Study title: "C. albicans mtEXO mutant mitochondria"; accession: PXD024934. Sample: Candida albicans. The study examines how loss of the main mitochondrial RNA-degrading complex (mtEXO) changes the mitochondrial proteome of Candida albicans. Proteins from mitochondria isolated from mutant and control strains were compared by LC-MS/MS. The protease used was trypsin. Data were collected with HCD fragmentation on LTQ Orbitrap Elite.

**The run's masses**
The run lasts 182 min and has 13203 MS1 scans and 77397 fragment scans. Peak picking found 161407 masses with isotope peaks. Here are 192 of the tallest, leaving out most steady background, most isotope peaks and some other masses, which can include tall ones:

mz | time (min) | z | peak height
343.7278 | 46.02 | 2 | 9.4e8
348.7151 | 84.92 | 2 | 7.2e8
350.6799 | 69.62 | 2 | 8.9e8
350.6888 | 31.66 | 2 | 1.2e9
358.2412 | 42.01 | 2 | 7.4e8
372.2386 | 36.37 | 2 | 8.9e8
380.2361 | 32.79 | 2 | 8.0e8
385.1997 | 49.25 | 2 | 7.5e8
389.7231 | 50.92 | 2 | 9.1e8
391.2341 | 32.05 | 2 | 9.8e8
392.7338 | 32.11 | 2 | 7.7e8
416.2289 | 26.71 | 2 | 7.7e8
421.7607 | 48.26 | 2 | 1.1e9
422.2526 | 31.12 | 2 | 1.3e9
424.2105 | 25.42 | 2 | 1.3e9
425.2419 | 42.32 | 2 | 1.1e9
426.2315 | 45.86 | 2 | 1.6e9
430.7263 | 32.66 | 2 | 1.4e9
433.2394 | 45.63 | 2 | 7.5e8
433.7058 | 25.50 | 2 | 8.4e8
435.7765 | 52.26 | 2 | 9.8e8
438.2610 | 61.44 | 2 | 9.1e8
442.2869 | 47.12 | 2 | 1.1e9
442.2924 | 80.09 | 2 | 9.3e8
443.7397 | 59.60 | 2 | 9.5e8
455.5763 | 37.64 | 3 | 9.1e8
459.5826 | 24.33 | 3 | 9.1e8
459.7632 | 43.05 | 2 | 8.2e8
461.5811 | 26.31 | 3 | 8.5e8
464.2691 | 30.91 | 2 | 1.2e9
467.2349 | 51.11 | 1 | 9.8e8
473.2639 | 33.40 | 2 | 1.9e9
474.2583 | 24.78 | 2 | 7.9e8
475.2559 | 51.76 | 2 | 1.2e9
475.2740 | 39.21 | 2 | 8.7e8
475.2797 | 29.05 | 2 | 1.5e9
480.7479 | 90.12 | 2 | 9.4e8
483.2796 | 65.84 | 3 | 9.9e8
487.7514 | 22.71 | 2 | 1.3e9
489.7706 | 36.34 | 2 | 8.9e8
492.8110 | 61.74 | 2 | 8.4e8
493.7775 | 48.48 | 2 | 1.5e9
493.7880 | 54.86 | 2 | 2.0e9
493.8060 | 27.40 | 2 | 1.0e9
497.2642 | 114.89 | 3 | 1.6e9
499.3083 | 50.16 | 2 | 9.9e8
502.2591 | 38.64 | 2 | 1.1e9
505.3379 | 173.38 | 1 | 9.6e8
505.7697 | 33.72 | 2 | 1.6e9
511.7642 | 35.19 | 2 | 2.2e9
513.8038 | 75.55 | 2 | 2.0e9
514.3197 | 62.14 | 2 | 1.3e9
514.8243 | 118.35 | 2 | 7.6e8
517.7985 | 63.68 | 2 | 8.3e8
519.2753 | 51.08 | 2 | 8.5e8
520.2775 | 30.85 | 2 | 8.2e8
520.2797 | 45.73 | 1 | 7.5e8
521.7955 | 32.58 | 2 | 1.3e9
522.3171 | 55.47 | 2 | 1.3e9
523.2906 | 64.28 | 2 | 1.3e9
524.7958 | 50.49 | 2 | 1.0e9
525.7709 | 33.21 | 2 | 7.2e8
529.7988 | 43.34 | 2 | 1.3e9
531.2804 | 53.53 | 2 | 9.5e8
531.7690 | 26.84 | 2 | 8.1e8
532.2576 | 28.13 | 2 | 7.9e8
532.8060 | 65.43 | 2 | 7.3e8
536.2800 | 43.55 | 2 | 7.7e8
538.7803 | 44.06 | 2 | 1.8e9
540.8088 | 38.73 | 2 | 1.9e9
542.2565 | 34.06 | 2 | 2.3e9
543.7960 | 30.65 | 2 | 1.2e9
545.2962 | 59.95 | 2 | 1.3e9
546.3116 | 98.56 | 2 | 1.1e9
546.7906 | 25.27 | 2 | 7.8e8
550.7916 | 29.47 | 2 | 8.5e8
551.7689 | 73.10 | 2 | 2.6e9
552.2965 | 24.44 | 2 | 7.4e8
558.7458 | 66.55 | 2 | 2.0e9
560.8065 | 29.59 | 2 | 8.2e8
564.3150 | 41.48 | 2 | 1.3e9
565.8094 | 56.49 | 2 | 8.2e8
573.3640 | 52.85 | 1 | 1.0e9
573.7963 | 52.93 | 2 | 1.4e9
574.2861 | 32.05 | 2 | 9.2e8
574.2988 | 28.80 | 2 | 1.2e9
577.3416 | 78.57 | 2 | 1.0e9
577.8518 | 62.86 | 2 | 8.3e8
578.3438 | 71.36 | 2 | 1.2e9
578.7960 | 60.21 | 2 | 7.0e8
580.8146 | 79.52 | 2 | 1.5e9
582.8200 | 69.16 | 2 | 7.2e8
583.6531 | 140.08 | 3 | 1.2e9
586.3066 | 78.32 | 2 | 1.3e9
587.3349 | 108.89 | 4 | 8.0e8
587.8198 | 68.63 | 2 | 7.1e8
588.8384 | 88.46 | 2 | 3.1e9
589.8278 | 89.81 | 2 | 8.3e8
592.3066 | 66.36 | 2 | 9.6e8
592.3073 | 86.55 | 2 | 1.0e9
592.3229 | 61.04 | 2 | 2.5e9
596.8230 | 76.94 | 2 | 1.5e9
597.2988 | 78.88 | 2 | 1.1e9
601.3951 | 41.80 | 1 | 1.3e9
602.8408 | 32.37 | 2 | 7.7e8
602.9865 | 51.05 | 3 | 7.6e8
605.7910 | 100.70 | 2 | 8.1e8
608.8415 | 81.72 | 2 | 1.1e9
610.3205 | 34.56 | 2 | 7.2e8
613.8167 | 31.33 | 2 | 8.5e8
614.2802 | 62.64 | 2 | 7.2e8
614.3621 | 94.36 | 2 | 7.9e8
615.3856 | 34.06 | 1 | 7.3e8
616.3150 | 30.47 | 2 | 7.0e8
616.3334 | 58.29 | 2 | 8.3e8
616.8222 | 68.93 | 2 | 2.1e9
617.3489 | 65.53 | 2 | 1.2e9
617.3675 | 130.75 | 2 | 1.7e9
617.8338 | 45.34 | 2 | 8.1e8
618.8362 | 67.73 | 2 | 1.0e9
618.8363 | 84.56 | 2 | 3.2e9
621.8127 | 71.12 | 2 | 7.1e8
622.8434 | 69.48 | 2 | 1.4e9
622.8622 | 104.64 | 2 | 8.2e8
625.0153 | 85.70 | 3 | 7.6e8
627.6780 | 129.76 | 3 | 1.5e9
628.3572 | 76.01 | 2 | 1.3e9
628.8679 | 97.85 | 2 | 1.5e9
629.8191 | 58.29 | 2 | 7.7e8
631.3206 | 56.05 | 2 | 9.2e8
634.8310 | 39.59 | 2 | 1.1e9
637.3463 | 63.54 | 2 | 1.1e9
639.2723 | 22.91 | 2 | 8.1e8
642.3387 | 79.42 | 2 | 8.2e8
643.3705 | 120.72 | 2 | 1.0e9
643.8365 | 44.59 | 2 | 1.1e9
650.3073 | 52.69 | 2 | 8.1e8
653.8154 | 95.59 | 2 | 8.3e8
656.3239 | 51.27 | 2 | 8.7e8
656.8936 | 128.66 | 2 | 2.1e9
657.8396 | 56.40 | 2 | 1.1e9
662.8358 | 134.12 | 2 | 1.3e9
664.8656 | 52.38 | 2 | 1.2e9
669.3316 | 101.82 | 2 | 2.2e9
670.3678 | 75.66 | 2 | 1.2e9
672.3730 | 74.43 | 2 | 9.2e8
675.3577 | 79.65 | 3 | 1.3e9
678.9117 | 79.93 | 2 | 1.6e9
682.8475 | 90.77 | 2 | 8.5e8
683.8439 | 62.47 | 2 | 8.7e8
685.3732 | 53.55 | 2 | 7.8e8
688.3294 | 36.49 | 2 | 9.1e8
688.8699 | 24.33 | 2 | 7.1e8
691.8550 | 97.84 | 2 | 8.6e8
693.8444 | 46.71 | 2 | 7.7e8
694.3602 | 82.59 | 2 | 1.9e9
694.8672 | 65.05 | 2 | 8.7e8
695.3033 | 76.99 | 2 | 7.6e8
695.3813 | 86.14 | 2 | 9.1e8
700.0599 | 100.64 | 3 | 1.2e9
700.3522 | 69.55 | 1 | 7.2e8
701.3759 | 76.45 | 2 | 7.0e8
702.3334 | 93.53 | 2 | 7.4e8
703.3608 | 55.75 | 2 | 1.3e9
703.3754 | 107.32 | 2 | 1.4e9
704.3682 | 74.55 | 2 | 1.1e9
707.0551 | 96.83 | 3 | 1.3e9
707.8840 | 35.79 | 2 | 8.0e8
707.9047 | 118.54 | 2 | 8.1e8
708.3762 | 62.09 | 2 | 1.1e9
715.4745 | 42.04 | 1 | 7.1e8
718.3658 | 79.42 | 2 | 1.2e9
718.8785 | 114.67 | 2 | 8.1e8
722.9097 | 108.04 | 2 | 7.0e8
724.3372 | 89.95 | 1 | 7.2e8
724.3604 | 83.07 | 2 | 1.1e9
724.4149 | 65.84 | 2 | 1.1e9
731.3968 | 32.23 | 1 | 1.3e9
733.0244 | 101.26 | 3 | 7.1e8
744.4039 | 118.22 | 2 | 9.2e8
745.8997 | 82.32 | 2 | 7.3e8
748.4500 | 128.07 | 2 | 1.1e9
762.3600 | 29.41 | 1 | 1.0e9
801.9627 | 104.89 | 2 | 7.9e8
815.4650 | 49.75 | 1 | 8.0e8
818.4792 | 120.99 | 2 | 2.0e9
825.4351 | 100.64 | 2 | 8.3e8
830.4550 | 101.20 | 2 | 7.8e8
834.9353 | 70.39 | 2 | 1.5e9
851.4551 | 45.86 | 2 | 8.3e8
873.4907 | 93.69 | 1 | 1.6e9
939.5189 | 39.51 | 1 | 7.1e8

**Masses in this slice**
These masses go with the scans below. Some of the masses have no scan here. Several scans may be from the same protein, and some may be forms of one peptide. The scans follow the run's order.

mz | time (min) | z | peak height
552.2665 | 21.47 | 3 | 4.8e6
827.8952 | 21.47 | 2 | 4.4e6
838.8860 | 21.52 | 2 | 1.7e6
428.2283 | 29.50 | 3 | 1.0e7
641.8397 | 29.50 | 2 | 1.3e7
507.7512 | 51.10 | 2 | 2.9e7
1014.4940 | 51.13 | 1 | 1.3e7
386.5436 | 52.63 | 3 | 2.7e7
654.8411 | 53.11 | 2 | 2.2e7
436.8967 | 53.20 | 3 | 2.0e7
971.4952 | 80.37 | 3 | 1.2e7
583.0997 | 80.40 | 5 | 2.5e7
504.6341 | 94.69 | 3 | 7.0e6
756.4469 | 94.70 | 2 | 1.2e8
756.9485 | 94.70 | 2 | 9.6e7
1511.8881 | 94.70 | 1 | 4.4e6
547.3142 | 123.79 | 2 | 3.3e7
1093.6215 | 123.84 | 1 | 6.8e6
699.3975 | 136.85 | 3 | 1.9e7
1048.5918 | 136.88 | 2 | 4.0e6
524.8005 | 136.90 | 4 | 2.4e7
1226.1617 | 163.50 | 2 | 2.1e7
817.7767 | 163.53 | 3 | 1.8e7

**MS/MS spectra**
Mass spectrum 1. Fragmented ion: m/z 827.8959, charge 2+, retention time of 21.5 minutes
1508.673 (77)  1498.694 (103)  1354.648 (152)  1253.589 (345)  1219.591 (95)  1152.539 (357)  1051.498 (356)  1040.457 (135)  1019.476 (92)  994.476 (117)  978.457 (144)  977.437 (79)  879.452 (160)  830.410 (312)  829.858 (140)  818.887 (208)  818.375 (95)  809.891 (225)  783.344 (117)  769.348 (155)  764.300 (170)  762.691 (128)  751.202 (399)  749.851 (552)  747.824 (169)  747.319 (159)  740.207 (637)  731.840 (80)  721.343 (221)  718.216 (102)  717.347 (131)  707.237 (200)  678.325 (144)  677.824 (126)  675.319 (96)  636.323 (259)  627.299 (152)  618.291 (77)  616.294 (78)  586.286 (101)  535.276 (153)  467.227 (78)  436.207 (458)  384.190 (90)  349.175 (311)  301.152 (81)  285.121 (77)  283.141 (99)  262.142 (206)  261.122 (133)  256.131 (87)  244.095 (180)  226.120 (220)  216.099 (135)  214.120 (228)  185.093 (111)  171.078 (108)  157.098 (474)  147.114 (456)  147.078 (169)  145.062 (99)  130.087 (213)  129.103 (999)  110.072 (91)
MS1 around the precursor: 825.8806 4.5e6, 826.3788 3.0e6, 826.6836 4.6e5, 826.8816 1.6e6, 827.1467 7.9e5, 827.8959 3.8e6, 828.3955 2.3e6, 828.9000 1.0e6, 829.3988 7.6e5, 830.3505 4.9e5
Explained peaks: 147.114 -> y1 +K; 262.142 -> y2 +D; 349.175 -> y3 +S; 436.207 -> y4 +S; 535.276 -> y5 +V; 636.323 -> y6 +T; 879.452 -> y8 +KD; 994.476 -> y9 +D; 1051.498 -> y10 +G; 1152.539 -> y11 +T; 1253.589 -> y12 +T; 627.299 -> y12 2+; 1354.648 -> y13 +T; 677.824 -> y13 2+; 721.343 -> y14 2+ +S; 1498.694 -> y15 +G; 749.851 -> y15 2+; 157.098 -> b2 +GV; 214.120 -> b3 +G; 301.152 -> b4 +S; 1019.476 -> b11; 1219.591 -> b13 +TV; 1508.673 -> b16 +SSD; 130.087 -> y1-NH3; 977.437 -> y9-NH3; 618.291 -> y12-H2O 2+; 283.141 -> b4-H2O; 384.190 -> b5-H2O; 586.286 -> b7-H2O; 129.103 -> a2; 818.887 -> parent-H2O 2+; 145.062 -> int. GS; 678.325 -> y13 2+ isotope
Candidates, best first:
1. GVGSTTTGDKDTVSSDK (confidence 99%)
From: a variant or close relative of Ist2p (IST2, A0A1D8PE41)

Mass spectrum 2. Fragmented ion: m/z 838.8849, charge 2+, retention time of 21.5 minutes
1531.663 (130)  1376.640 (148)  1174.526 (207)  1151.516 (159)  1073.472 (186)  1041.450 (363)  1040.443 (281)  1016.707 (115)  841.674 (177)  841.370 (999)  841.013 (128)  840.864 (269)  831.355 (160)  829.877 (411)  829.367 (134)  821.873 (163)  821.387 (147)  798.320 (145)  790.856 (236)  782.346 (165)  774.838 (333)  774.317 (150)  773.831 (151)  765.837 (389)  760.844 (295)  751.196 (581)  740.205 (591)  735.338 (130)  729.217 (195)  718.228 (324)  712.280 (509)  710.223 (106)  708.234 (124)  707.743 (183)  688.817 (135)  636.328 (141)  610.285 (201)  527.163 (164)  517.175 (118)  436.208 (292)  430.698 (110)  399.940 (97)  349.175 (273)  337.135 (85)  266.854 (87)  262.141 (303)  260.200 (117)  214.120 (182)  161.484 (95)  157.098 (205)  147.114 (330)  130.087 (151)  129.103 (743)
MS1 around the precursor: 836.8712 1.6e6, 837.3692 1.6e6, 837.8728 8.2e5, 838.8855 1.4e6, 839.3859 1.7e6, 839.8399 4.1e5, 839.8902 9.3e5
Against scan 1, the neutral mass is about 21.98 Da heavier. Shared peaks include scan 1's b2, b3, y1, y2, y3, y4 and y6. Moved by the same mass, divided by the ion's charge: scan 1's b11 to 1041.450, y10 to 1073.472, y11 to 1174.526, y13 to 1376.640, y13 2+ to 688.817.
Explained peaks: 147.114 -> y1 +K; 262.141 -> y2 +D; 349.175 -> y3 +S; 436.208 -> y4 +S; 636.328 -> y6 +TV; 1073.472 -> y10; 1174.526 -> y11 +T; 1376.640 -> y13 +TT; 688.817 -> y13 2+; 760.844 -> y15 2+ +GS; 157.098 -> b2 +GV; 214.120 -> b3 +G; 798.320 -> b9; 1041.450 -> b11 +KD; 765.837 -> b16 2+; 130.087 -> y1-NH3; 129.103 -> a2; 829.877 -> parent-H2O 2+
Candidates, best first:
1. GVGSTTTGDKDTVSSDK with a sodium ion in place of a proton (+21.982 Da); the site is not settled (confidence 90%)
From: a variant or close relative of Ist2p (IST2, A0A1D8PE41)

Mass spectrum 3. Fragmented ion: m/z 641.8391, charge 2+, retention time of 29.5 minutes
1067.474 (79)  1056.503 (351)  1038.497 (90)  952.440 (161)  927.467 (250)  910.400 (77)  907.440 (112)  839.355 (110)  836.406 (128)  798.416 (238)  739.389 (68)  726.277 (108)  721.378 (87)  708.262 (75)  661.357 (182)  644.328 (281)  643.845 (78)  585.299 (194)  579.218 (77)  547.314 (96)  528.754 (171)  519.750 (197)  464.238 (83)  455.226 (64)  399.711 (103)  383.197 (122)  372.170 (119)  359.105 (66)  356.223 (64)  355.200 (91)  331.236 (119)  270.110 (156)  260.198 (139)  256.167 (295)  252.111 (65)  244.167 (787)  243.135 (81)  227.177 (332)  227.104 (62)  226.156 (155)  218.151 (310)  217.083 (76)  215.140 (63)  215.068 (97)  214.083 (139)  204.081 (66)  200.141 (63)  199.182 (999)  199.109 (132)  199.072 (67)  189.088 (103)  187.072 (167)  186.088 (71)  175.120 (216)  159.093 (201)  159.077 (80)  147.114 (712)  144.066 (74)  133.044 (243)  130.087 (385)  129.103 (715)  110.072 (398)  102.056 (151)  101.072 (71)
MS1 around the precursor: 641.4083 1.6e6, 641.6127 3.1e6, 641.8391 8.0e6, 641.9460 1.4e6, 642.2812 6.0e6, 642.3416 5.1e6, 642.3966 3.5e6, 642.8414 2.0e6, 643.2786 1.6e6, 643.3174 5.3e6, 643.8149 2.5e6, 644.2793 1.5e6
Explained peaks: 147.114 -> y1 +K; 218.151 -> y2 +A; 331.236 -> y3 +L; 547.314 -> y5 +SE; 661.357 -> y6 +N; 798.416 -> y7 +H; 399.711 -> y7 2+; 927.467 -> y8 +E; 464.238 -> y8 2+; 1056.503 -> y9 +E; 528.754 -> y9 2+; 585.299 -> y10 2+ +I; 227.177 -> b2 +LI; 356.223 -> b3 +E; 952.440 -> b8; 129.103 -> y1-H2O; 130.087 -> y1-NH3; 200.141 -> y2-H2O; 644.328 -> y6-NH3; 455.226 -> y8-H2O 2+; 1038.497 -> y9-H2O; 519.750 -> y9-H2O 2+; 199.182 -> a2; 189.088 -> int. SE-CO; 199.072 -> int. SE-H2O; 215.140 -> int. IE-CO; 217.083 -> int. SE; 243.135 -> int. IE; 252.111 -> int. HN; 102.056 -> E immonium; 110.072 -> H immonium
Candidates, best first:
1. LIEEHNSELAK (confidence 99%)
From: Ist2p (IST2, A0A1D8PE41)

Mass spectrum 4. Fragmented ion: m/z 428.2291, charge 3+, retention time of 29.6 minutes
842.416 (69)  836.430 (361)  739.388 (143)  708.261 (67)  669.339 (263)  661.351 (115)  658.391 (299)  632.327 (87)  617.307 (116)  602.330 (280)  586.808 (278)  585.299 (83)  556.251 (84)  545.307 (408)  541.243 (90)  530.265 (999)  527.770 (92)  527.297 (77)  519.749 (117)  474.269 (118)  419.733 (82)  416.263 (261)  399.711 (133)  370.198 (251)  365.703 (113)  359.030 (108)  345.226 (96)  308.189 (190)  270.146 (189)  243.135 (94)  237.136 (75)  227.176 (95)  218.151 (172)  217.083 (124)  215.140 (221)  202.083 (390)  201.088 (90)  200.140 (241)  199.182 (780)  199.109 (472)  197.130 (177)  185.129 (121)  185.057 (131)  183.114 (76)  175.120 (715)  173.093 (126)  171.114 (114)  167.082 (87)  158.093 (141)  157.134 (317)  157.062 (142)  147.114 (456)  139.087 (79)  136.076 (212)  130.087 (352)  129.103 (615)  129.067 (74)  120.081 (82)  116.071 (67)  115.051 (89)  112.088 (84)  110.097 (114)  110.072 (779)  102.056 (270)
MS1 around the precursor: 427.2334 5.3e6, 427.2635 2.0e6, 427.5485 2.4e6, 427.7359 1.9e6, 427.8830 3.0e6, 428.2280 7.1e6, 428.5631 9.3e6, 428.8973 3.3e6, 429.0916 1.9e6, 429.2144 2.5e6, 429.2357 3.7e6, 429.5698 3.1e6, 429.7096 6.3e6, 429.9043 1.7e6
The same neutral mass as scan 3, at another charge and at about the same time. Shared peaks include scan 3's b2, y1, y2, y6, y7 2+ and y10 2+.
Explained peaks: 147.114 -> y1 +K; 218.151 -> y2 +A; 661.351 -> y6; 399.711 -> y7 2+ +H; 585.299 -> y10 2+ +IEE; 227.176 -> b2 +LI; 129.103 -> y1-H2O; 130.087 -> y1-NH3; 200.140 -> y2-H2O; 519.749 -> y9-H2O 2+; 199.182 -> a2; 102.056 -> E immonium; 110.072 -> H immonium
Candidates, best first:
1. LIEEHNSELAK (confidence 90%)
From: Ist2p (IST2, A0A1D8PE41)

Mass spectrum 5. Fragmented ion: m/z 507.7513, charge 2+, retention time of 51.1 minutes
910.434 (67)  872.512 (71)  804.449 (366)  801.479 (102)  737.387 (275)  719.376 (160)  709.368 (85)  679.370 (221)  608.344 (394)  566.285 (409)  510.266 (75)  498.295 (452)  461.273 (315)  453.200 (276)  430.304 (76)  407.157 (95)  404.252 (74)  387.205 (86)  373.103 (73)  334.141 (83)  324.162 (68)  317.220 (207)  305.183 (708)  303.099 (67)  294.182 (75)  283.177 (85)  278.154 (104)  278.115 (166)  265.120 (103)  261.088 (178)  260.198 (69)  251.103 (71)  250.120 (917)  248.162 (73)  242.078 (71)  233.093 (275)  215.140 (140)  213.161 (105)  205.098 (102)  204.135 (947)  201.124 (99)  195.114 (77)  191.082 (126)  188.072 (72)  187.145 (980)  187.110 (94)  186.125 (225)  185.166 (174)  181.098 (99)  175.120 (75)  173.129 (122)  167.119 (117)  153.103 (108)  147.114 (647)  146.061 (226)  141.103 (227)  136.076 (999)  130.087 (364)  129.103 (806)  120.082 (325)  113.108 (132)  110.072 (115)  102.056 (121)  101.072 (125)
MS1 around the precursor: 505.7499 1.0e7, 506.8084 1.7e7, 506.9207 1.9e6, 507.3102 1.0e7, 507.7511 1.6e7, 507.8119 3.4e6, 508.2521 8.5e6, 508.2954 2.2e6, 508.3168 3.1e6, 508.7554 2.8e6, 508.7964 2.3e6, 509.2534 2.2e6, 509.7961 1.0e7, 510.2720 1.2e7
Explained peaks: 147.114 -> y1 +K; 204.135 -> y2 +G; 305.183 -> y3 +T; 404.252 -> y4 +V; 461.273 -> y5 +G; 608.344 -> y6 +F; 737.387 -> y7 +E; 278.115 -> b2 +NY; 407.157 -> b3 +E; 129.103 -> y1-H2O; 130.087 -> y1-NH3; 186.125 -> y2-H2O; 187.110 -> y2-NH3; 719.376 -> y7-H2O; 261.088 -> b2-NH3; 250.120 -> a2; 173.129 -> int. VT-CO; 201.124 -> int. VT; 205.098 -> int. FG; 334.141 -> int. EFG; 102.056 -> E immonium; 120.082 -> F immonium; 136.076 -> Y immonium
Candidates, best first:
1. NYEFGVTGK (confidence 99%)
From: Ist2p (IST2, A0A1D8PE41)

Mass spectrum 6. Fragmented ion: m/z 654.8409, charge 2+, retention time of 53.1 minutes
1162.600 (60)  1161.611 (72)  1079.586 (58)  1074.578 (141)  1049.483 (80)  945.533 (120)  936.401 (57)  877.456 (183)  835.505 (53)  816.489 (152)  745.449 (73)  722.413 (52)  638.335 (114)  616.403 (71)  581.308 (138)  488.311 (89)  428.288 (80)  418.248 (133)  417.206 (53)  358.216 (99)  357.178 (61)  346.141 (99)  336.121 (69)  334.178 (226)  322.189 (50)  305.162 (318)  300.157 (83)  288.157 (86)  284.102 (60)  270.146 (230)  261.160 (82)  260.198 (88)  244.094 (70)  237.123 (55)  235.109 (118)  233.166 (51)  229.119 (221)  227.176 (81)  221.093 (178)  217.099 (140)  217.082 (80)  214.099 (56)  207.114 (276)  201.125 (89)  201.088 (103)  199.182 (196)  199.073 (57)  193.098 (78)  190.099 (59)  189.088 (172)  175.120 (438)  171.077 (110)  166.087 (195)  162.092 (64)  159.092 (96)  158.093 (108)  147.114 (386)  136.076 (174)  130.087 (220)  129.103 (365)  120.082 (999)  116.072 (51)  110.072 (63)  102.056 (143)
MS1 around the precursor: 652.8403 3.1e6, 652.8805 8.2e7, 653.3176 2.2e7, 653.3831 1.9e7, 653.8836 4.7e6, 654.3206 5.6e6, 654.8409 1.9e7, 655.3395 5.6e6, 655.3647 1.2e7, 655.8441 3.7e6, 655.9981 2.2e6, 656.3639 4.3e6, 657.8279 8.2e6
Explained peaks: 147.114 -> y1 +K; 260.198 -> y2 +I; 488.311 -> y4 +DL; 616.403 -> y5 +K; 745.449 -> y6 +E; 816.489 -> y7 +A; 945.533 -> y8 +E; 1074.578 -> y9 +E; 1161.611 -> y10 +S; 581.308 -> y10 2+; 235.109 -> b2 +FS; 936.401 -> b8; 1049.483 -> b9 +L; 129.103 -> y1-H2O; 130.087 -> y1-NH3; 217.099 -> b2-H2O; 346.141 -> b3-H2O; 207.114 -> a2; 102.056 -> E immonium; 120.082 -> F immonium
Candidates, best first:
1. FSEEAEKDLIK (confidence 99%)
From: Ist2p (IST2, A0A1D8PE41)

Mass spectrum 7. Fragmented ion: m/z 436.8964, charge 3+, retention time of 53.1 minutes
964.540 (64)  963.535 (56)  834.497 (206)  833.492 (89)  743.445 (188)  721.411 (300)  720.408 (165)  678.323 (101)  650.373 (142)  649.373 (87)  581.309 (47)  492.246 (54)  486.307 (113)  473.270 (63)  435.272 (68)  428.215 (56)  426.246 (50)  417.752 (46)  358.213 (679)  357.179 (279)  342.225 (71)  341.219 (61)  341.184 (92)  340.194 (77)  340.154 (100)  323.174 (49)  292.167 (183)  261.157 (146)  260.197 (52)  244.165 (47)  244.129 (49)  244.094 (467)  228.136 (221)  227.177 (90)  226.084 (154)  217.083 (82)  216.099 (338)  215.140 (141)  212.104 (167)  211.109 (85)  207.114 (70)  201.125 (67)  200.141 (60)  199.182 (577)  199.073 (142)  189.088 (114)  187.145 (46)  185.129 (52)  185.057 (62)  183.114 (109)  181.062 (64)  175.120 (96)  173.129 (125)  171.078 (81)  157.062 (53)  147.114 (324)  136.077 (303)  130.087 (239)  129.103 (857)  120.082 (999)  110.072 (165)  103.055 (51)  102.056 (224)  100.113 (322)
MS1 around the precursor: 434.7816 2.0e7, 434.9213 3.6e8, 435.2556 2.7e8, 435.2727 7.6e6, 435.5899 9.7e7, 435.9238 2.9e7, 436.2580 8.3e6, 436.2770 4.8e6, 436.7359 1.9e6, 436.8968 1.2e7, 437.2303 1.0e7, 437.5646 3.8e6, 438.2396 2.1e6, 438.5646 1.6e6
The same neutral mass as scan 6, at another charge and at about the same time. Recurring here: that scan's y1, y2 and y10 2+.
Explained peaks: 147.114 -> y1 +K; 260.197 -> y2 +I; 187.145 -> y3 2+ +L; 473.270 -> y8 2+; 581.309 -> y10 2+ +SE; 129.103 -> y1-H2O; 130.087 -> y1-NH3; 207.114 -> a2; 102.056 -> E immonium; 120.082 -> F immonium
Candidates, best first:
1. FSEEAEKDLIK (confidence 99%)
From: Ist2p (IST2, A0A1D8PE41)

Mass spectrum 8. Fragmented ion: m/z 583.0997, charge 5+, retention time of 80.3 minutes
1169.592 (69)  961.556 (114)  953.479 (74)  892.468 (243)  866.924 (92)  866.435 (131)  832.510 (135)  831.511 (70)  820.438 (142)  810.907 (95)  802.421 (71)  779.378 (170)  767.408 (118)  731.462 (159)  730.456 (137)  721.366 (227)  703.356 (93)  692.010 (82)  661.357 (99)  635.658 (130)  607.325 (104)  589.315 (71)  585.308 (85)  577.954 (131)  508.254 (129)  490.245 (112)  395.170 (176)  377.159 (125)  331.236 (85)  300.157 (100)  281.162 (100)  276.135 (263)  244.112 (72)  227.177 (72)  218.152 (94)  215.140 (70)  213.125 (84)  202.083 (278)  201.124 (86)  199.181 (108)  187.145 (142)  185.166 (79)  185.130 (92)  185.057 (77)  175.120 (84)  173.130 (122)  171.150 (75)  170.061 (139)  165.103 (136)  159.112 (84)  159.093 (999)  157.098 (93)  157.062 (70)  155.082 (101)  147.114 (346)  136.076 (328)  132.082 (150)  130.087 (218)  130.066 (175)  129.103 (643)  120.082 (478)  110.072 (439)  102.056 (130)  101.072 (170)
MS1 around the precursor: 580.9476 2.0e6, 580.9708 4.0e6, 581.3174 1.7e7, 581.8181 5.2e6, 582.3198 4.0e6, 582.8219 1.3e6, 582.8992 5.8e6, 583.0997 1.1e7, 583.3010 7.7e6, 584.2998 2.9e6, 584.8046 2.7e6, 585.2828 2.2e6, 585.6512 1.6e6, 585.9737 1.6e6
Explained peaks: 147.114 -> y1 +K; 218.152 -> y2 +A; 331.236 -> y3 +L; 661.357 -> y6 +NSE; 1169.592 -> y10; 810.907 -> y14 2+; 635.658 -> y17 3+ +GVQ; 395.170 -> b3 +EQH; 508.254 -> b4 +L; 607.325 -> b5 +V; 721.366 -> b6 +N; 820.438 -> b7 +V; 129.103 -> y1-H2O; 130.087 -> y1-NH3; 201.124 -> y2-NH3; 377.159 -> b3-H2O; 490.245 -> b4-H2O; 589.315 -> b5-H2O; 703.356 -> b6-H2O; 802.421 -> b7-H2O; 102.056 -> a1; 157.098 -> int. GV; 185.130 -> int. LA; 199.181 -> int. LI-CO; 202.083 -> int. NS; 227.177 -> int. LI; 244.112 -> int. WG; 101.072 -> Q immonium; 110.072 -> H immonium; 159.093 -> W immonium
Candidates, best first:
1. EQHLVNVWGVQNSHLIEEHNSELAK selected as M+1 (confidence 98%)
From: Ist2p (IST2, A0A1D8PE41)

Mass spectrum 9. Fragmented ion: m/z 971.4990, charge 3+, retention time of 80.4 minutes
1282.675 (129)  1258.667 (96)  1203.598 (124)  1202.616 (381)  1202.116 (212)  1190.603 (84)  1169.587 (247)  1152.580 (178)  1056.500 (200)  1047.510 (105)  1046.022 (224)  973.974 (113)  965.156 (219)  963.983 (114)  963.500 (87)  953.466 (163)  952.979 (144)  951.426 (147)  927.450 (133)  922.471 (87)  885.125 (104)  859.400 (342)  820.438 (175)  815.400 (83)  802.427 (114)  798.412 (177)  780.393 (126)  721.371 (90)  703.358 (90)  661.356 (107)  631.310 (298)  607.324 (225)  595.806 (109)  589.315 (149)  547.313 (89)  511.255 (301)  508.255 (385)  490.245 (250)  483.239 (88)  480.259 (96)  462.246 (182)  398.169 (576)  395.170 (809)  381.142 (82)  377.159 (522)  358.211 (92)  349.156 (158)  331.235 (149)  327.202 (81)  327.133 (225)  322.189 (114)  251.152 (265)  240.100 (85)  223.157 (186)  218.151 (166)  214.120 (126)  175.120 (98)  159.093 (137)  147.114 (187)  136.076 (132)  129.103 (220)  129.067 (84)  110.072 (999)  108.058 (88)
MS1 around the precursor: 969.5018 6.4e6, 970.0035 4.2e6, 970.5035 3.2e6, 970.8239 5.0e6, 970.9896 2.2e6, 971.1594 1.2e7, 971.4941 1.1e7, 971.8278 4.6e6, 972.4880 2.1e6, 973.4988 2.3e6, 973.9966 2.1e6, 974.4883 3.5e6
Explained peaks: 147.114 -> y1 +K; 218.151 -> y2 +A; 331.235 -> y3 +L; 547.313 -> y5 +SE; 661.356 -> y6 +N; 798.412 -> y7 +H; 927.450 -> y8 +E; 1056.500 -> y9 +E; 1169.587 -> y10 +I; 1282.675 -> y11 +L; 952.979 -> y17 2+; 1046.022 -> y18 2+ +W; 1152.580 -> y20 2+ +NV; 1202.116 -> y21 2+ +V; 1258.667 -> y22 2+ +L; 885.125 -> y23 3+ +H; 395.170 -> b3 +EQH; 508.255 -> b4 +L; 607.324 -> b5 +V; 721.371 -> b6 +N; 820.438 -> b7 +V; 129.103 -> y1-H2O; 240.100 -> b2-H2O; 377.159 -> b3-H2O; 490.245 -> b4-H2O; 589.315 -> b5-H2O; 703.358 -> b6-H2O; 802.427 -> b7-H2O; 480.259 -> a4; 965.156 -> parent-NH3 3+; 214.120 -> int. VN; 223.157 -> int. HL-CO; 251.152 -> int. HL; 327.202 -> int. LVN; 110.072 -> H immonium; 159.093 -> W immonium; 1202.616 -> y21 2+ isotope
Candidates, best first:
1. EQHLVNVWGVQNSHLIEEHNSELAK selected as M+2 (confidence 99%)
From: Ist2p (IST2, A0A1D8PE41)

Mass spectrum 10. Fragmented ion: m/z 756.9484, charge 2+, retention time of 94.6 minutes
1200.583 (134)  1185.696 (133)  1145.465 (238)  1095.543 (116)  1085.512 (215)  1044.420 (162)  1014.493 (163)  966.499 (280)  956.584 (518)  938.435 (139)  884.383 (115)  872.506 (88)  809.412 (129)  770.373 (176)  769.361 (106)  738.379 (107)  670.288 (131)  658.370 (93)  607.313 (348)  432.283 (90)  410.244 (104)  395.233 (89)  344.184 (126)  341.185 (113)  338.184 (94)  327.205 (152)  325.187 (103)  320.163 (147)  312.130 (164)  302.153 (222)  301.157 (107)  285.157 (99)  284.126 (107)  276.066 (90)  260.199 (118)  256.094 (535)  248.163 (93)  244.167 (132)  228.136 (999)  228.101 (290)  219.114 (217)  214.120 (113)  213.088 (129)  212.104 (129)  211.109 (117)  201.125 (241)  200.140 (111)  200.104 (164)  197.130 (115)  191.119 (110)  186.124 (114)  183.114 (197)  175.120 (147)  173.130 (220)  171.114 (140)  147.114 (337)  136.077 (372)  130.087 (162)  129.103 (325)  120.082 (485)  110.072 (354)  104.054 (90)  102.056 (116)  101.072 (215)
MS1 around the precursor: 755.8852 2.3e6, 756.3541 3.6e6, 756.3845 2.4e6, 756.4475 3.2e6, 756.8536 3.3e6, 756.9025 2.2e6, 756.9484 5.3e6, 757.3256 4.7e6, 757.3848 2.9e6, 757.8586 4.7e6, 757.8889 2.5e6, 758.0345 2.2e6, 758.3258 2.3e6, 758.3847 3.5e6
Explained peaks: 147.114 -> y1 +K; 260.199 -> y2 +I; 432.283 -> y4 +AT; 956.584 -> y9; 1185.696 -> y11 +TQ; 228.136 -> b2 +IN; 327.205 -> b3 +V; 129.103 -> y1-H2O; 130.087 -> y1-NH3; 211.109 -> b2-NH3; 410.244 -> b4-H2O; 200.140 -> a2; 325.187 -> int. PNL; 101.072 -> Q immonium
Candidates, best first:
1. INVTQPNLSIATIK selected as M+1 (confidence 90%)
From: Ist2p (IST2, A0A1D8PE41)

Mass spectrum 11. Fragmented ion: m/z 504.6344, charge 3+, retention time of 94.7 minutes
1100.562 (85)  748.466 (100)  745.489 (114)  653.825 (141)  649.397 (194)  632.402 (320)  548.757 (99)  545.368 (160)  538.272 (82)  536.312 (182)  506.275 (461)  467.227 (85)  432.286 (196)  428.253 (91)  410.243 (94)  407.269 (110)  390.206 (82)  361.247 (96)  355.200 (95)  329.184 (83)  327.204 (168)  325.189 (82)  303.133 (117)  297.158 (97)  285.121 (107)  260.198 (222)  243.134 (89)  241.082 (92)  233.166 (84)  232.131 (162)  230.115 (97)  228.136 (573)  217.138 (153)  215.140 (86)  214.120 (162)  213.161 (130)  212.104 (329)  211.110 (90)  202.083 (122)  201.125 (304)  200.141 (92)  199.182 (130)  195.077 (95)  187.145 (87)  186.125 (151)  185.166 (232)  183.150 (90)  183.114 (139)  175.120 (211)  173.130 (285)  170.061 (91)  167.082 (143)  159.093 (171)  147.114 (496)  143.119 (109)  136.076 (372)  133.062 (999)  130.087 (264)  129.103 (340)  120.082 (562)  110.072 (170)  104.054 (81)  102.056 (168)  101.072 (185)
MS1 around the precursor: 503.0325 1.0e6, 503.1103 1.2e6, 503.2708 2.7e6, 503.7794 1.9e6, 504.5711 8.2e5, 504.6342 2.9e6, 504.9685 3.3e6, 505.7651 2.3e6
Explained peaks: 147.114 -> y1 +K; 260.198 -> y2 +I; 361.247 -> y3 +T; 432.286 -> y4 +A; 545.368 -> y5 +I; 632.402 -> y6 +S; 745.489 -> y7 +L; 228.136 -> b2 +IN; 327.204 -> b3 +V; 428.253 -> b4 +T; 129.103 -> y1-H2O; 130.087 -> y1-NH3; 211.110 -> b2-NH3; 410.243 -> b4-H2O; 200.141 -> a2; 325.189 -> int. PNL; 329.184 -> int. VTQ; 101.072 -> Q immonium
Candidates, best first:
1. INVTQPNLSIATIK (confidence 99%)
From: Ist2p (IST2, A0A1D8PE41)
Probable second peptide in the scan: EEVIEFLK, charge 2, m/z 503.78; its peaks: 407.269 -> y3; 536.312 -> y4; 649.397 -> y5; 748.466 -> y6

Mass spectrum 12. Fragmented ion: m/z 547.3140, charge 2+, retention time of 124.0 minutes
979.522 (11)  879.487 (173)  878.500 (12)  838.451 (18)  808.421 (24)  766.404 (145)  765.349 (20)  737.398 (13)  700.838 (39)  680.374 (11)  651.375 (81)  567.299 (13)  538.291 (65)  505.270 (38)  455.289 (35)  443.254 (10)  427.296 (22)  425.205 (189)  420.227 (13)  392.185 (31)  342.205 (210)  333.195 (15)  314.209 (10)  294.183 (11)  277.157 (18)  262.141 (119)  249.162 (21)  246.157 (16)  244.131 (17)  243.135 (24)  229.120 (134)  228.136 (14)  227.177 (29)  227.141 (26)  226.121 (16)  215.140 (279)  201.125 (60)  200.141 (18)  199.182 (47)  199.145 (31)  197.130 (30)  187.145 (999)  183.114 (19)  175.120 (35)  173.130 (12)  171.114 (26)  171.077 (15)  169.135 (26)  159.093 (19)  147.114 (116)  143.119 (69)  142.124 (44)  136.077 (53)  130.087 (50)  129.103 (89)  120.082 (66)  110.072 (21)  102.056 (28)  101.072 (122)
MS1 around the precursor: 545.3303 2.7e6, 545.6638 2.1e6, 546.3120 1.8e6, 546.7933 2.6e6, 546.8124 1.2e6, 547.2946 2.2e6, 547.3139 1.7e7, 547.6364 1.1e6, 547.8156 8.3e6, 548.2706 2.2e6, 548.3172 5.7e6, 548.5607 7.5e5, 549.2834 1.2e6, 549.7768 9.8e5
Explained peaks: 147.114 -> y1 +K; 262.141 -> y2 +D; 425.205 -> y3 +Y; 538.291 -> y4 +L; 651.375 -> y5 +L; 766.404 -> y6 +D; 879.487 -> y7 +I; 215.140 -> b2 +TL; 443.254 -> b4 +ID; 129.103 -> y1-H2O; 130.087 -> y1-NH3; 244.131 -> y2-H2O; 197.130 -> b2-H2O; 187.145 -> a2; 199.182 -> int. LI-CO; 201.125 -> int. ID-CO; 227.177 -> int. LI; 229.120 -> int. ID; 249.162 -> int. LY-CO; 277.157 -> int. LY; 342.205 -> int. LID; 392.185 -> int. LYD; 455.289 -> int. LIDL; 505.270 -> int. DLLY; 136.077 -> Y immonium
Candidates, best first:
1. TLIDLLYDK (confidence 99%)
From: Ist2p (IST2, A0A1D8PE41)

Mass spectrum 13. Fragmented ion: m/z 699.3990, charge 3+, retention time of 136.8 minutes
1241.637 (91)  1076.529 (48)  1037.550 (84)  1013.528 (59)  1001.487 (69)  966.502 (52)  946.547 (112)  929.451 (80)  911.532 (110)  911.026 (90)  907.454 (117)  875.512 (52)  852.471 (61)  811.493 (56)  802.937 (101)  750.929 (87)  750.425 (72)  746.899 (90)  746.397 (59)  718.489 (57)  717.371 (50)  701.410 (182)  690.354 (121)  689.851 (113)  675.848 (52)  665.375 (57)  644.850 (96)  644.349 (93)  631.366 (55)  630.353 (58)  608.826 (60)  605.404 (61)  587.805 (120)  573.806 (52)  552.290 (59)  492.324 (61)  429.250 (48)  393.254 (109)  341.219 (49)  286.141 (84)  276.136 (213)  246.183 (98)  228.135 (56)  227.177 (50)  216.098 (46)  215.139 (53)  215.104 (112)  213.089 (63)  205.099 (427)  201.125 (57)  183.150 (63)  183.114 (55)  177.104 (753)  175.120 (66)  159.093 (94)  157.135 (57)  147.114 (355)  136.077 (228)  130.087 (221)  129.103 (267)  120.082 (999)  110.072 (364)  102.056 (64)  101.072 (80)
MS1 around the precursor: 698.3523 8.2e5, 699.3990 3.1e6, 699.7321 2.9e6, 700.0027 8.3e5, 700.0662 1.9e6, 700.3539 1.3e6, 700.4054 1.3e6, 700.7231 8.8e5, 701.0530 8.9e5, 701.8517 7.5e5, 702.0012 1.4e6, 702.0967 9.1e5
Explained peaks: 147.114 -> y1 +K; 246.183 -> y2 +V; 393.254 -> y3 +F; 492.324 -> y4 +V; 605.404 -> y5 +L; 718.489 -> y6 +L; 875.512 -> y15 2+; 911.026 -> y16 2+ +A; 946.547 -> y17 2+ +A; 631.366 -> y17 3+; 205.099 -> b2 +GF; 276.136 -> b3 +A; 1013.528 -> b10; 1241.637 -> b12 +LD; 689.851 -> b13 2+ +H; 746.397 -> b14 2+ +L; 802.937 -> b15 2+ +L; 852.471 -> b16 2+ +V; 129.103 -> y1-H2O; 130.087 -> y1-NH3; 177.104 -> a2; 227.177 -> int. LL; 286.141 -> int. GDL; 101.072 -> Q immonium; 110.072 -> H immonium; 120.082 -> F immonium; 690.354 -> b13 2+ isotope; 746.899 -> b14 2+ isotope; 911.532 -> y16 2+ isotope
Candidates, best first:
1. GFAAQIRPGDLDHLLVFVK (confidence 99%)
From: Ist2p (IST2, A0A1D8PE41)

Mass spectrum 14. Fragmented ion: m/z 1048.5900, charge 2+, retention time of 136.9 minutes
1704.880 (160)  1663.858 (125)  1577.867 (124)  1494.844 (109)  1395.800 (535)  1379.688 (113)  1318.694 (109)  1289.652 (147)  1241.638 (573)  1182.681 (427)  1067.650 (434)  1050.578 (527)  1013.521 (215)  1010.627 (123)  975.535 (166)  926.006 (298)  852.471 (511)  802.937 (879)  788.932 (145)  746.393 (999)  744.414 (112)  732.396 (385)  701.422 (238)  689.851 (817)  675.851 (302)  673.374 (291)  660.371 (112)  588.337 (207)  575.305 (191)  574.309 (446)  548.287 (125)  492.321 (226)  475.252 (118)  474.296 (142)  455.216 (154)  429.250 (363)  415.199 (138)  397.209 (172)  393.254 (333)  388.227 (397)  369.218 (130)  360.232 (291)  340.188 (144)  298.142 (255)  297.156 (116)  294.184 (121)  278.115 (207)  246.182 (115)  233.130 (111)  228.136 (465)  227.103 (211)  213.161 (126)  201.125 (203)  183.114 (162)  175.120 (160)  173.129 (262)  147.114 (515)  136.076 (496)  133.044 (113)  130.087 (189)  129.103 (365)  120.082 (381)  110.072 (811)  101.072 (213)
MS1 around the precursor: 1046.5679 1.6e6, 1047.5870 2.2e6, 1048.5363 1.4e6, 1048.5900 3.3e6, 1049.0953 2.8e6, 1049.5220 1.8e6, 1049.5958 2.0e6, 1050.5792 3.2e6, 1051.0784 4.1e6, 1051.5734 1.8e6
Same neutral mass as scan 13, in a different charge state and at about the same time. Recurring here: scan 13's b13 2+, b14 2+, b15 2+, b16 2+, y1, y2, y3 and y4.
Explained peaks: 147.114 -> y1 +K; 246.182 -> y2 +V; 393.254 -> y3 +F; 492.321 -> y4 +V; 744.414 -> b7; 1013.521 -> b10 +PGD; 1241.638 -> b12 +LD; 689.851 -> b13 2+ +H; 746.393 -> b14 2+ +L; 802.937 -> b15 2+ +L; 852.471 -> b16 2+ +V; 926.006 -> b17 2+ +F; 975.535 -> b18 2+ +V; 129.103 -> y1-H2O; 130.087 -> y1-NH3; 360.232 -> int. LVF; 101.072 -> Q immonium; 110.072 -> H immonium; 120.082 -> F immonium
Candidates, best first:
1. GFAAQIRPGDLDHLLVFVK (confidence 99%)
From: Ist2p (IST2, A0A1D8PE41)

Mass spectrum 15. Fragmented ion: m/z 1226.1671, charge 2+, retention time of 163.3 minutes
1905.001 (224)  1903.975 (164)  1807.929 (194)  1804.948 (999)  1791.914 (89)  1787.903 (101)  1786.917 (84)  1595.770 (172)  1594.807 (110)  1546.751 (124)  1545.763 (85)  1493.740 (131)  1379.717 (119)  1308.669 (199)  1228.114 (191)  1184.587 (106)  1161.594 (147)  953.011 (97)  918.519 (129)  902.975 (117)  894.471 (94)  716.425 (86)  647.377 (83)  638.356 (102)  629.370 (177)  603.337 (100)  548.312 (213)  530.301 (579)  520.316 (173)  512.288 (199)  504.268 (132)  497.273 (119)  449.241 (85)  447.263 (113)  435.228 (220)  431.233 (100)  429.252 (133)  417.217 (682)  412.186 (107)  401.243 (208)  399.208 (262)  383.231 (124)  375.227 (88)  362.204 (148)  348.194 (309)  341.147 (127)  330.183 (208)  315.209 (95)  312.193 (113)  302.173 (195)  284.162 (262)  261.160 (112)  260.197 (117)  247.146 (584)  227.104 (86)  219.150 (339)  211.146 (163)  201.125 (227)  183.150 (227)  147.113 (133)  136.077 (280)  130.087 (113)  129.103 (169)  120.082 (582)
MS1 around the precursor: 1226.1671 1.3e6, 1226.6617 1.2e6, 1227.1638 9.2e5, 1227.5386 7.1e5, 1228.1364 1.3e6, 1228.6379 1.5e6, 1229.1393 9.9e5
Explained peaks: 147.113 -> y1 +K; 260.197 -> y2 +L; 375.227 -> y3 +D; 504.268 -> y4 +E; 603.337 -> y5 +V; 716.425 -> y6 +L; 918.519 -> y8 +TT; 1161.594 -> y10 +NE; 1308.669 -> y11 +F; 1379.717 -> y12 +A; 1493.740 -> y13 +N; 1594.807 -> y14 +T; 1804.948 -> y16 +PI; 902.975 -> y16 2+; 247.146 -> b2 +FV; 348.194 -> b3 +T; 435.228 -> b4 +S; 548.312 -> b5 +I; 647.377 -> b6 +V; 129.103 -> y1-H2O; 130.087 -> y1-NH3; 1786.917 -> y16-H2O; 1787.903 -> y16-NH3; 894.471 -> y16-NH3 2+; 330.183 -> b3-H2O; 417.217 -> b4-H2O; 530.301 -> b5-H2O; 629.370 -> b6-H2O; 219.150 -> a2; 520.316 -> a5; 183.150 -> int. PI-CO; 201.125 -> int. VT; 211.146 -> int. PI; 284.162 -> int. TSI-H2O; 302.173 -> int. TSI; 312.193 -> int. PIT; 401.243 -> int. VTSI; 497.273 -> int. PITNA; 120.082 -> F immonium
Candidates, best first:
1. FVTSIVPITNAFNETTLVEDLK (confidence 99%)
From: Ist2p (IST2, A0A1D8PE41)

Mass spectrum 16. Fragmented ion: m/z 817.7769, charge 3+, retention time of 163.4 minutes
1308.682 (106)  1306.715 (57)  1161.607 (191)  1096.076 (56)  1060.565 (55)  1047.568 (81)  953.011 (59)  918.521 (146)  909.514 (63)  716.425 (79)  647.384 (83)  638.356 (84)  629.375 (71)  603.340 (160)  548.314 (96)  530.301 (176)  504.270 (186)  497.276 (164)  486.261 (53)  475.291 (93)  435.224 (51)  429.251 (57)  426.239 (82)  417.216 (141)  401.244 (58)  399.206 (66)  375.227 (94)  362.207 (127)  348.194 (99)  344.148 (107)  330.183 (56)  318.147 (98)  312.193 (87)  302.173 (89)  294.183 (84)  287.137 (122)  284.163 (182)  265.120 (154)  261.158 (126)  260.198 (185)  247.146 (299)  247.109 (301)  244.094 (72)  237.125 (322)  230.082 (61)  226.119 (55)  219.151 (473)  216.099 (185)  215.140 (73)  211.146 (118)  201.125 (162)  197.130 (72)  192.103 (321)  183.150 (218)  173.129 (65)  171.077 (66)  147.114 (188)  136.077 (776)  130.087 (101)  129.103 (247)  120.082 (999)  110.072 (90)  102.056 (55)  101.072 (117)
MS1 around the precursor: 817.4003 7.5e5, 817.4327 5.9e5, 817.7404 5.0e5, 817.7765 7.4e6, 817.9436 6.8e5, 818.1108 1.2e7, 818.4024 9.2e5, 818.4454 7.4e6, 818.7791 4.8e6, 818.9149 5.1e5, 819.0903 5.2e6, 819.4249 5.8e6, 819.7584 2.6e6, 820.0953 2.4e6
Same neutral mass as scan 15, at another charge and at about the same time. Recurring here: scan 15's y2, y3, y4, y5, y6, y8, y10 and y11.
Explained peaks: 147.114 -> y1 +K; 260.198 -> y2 +L; 375.227 -> y3 +D; 504.270 -> y4 +E; 603.340 -> y5 +V; 302.173 -> y5 2+; 716.425 -> y6 +L; 918.521 -> y8 +TT; 1047.568 -> y9 +E; 1161.607 -> y10 +N; 1308.682 -> y11 +F; 247.146 -> b2 +FV; 348.194 -> b3 +T; 435.224 -> b4 +S; 548.314 -> b5 +I; 647.384 -> b6 +V; 129.103 -> y1-H2O; 130.087 -> y1-NH3; 486.261 -> y4-H2O; 330.183 -> b3-H2O; 417.216 -> b4-H2O; 530.301 -> b5-H2O; 629.375 -> b6-H2O; 219.151 -> a2; 173.129 -> int. VT-CO; 183.150 -> int. PI-CO; 197.130 -> int. VP; 201.125 -> int. VT; 211.146 -> int. PI; 215.140 -> int. IT; 216.099 -> int. TN; 244.094 -> int. NE; 287.137 -> int. TNA; 294.183 -> int. PIT-H2O; 312.193 -> int. PIT; 344.148 -> int. VED; 401.244 -> int. VTSI; 426.239 -> int. PITN; 497.276 -> int. PITNA; 102.056 -> E immonium; 120.082 -> F immonium
Candidates, best first:
1. FVTSIVPITNAFNETTLVEDLK (confidence 99%)
From: Ist2p (IST2, A0A1D8PE41)

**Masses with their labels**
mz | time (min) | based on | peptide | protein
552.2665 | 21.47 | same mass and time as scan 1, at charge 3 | GVGSTTTGDKDTVSSDK | a variant or close relative of IST2
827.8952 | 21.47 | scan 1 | GVGSTTTGDKDTVSSDK | a variant or close relative of IST2
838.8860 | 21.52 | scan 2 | GVGSTTTGDKDTVSSDK and a sodium ion in place of a proton (+21.982 Da), position not fixed by the fragments | a variant or close relative of IST2
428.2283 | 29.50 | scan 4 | LIEEHNSELAK | IST2
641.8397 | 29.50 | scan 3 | LIEEHNSELAK | IST2
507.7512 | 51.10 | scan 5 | NYEFGVTGK | IST2
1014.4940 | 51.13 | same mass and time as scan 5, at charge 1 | NYEFGVTGK | IST2
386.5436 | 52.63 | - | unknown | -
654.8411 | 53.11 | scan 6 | FSEEAEKDLIK | IST2
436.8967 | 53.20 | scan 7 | FSEEAEKDLIK | IST2
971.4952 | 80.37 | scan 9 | EQHLVNVWGVQNSHLIEEHNSELAK selected as M+2 | IST2
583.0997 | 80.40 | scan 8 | EQHLVNVWGVQNSHLIEEHNSELAK selected as M+1 | IST2
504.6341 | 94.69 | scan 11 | INVTQPNLSIATIK | IST2
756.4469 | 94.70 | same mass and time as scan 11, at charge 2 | INVTQPNLSIATIK | IST2
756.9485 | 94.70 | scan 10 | INVTQPNLSIATIK selected as M+1 | IST2
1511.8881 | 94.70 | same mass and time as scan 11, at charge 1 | INVTQPNLSIATIK | IST2
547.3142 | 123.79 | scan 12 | TLIDLLYDK | IST2
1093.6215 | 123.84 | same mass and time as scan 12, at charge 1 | TLIDLLYDK | IST2
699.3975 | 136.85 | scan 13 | GFAAQIRPGDLDHLLVFVK | IST2
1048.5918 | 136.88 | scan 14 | GFAAQIRPGDLDHLLVFVK | IST2
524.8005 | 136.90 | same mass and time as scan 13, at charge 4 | GFAAQIRPGDLDHLLVFVK | IST2
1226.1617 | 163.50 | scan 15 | FVTSIVPITNAFNETTLVEDLK | IST2
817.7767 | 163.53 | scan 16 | FVTSIVPITNAFNETTLVEDLK | IST2

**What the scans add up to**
- Scans 1, 2, 3, 4, 5, 6, 7, 8, 9, 10, 11, 12, 13, 14, 15 and 16: 9 peptides of Ist2p (IST2, A0A1D8PE41) or of its close relatives.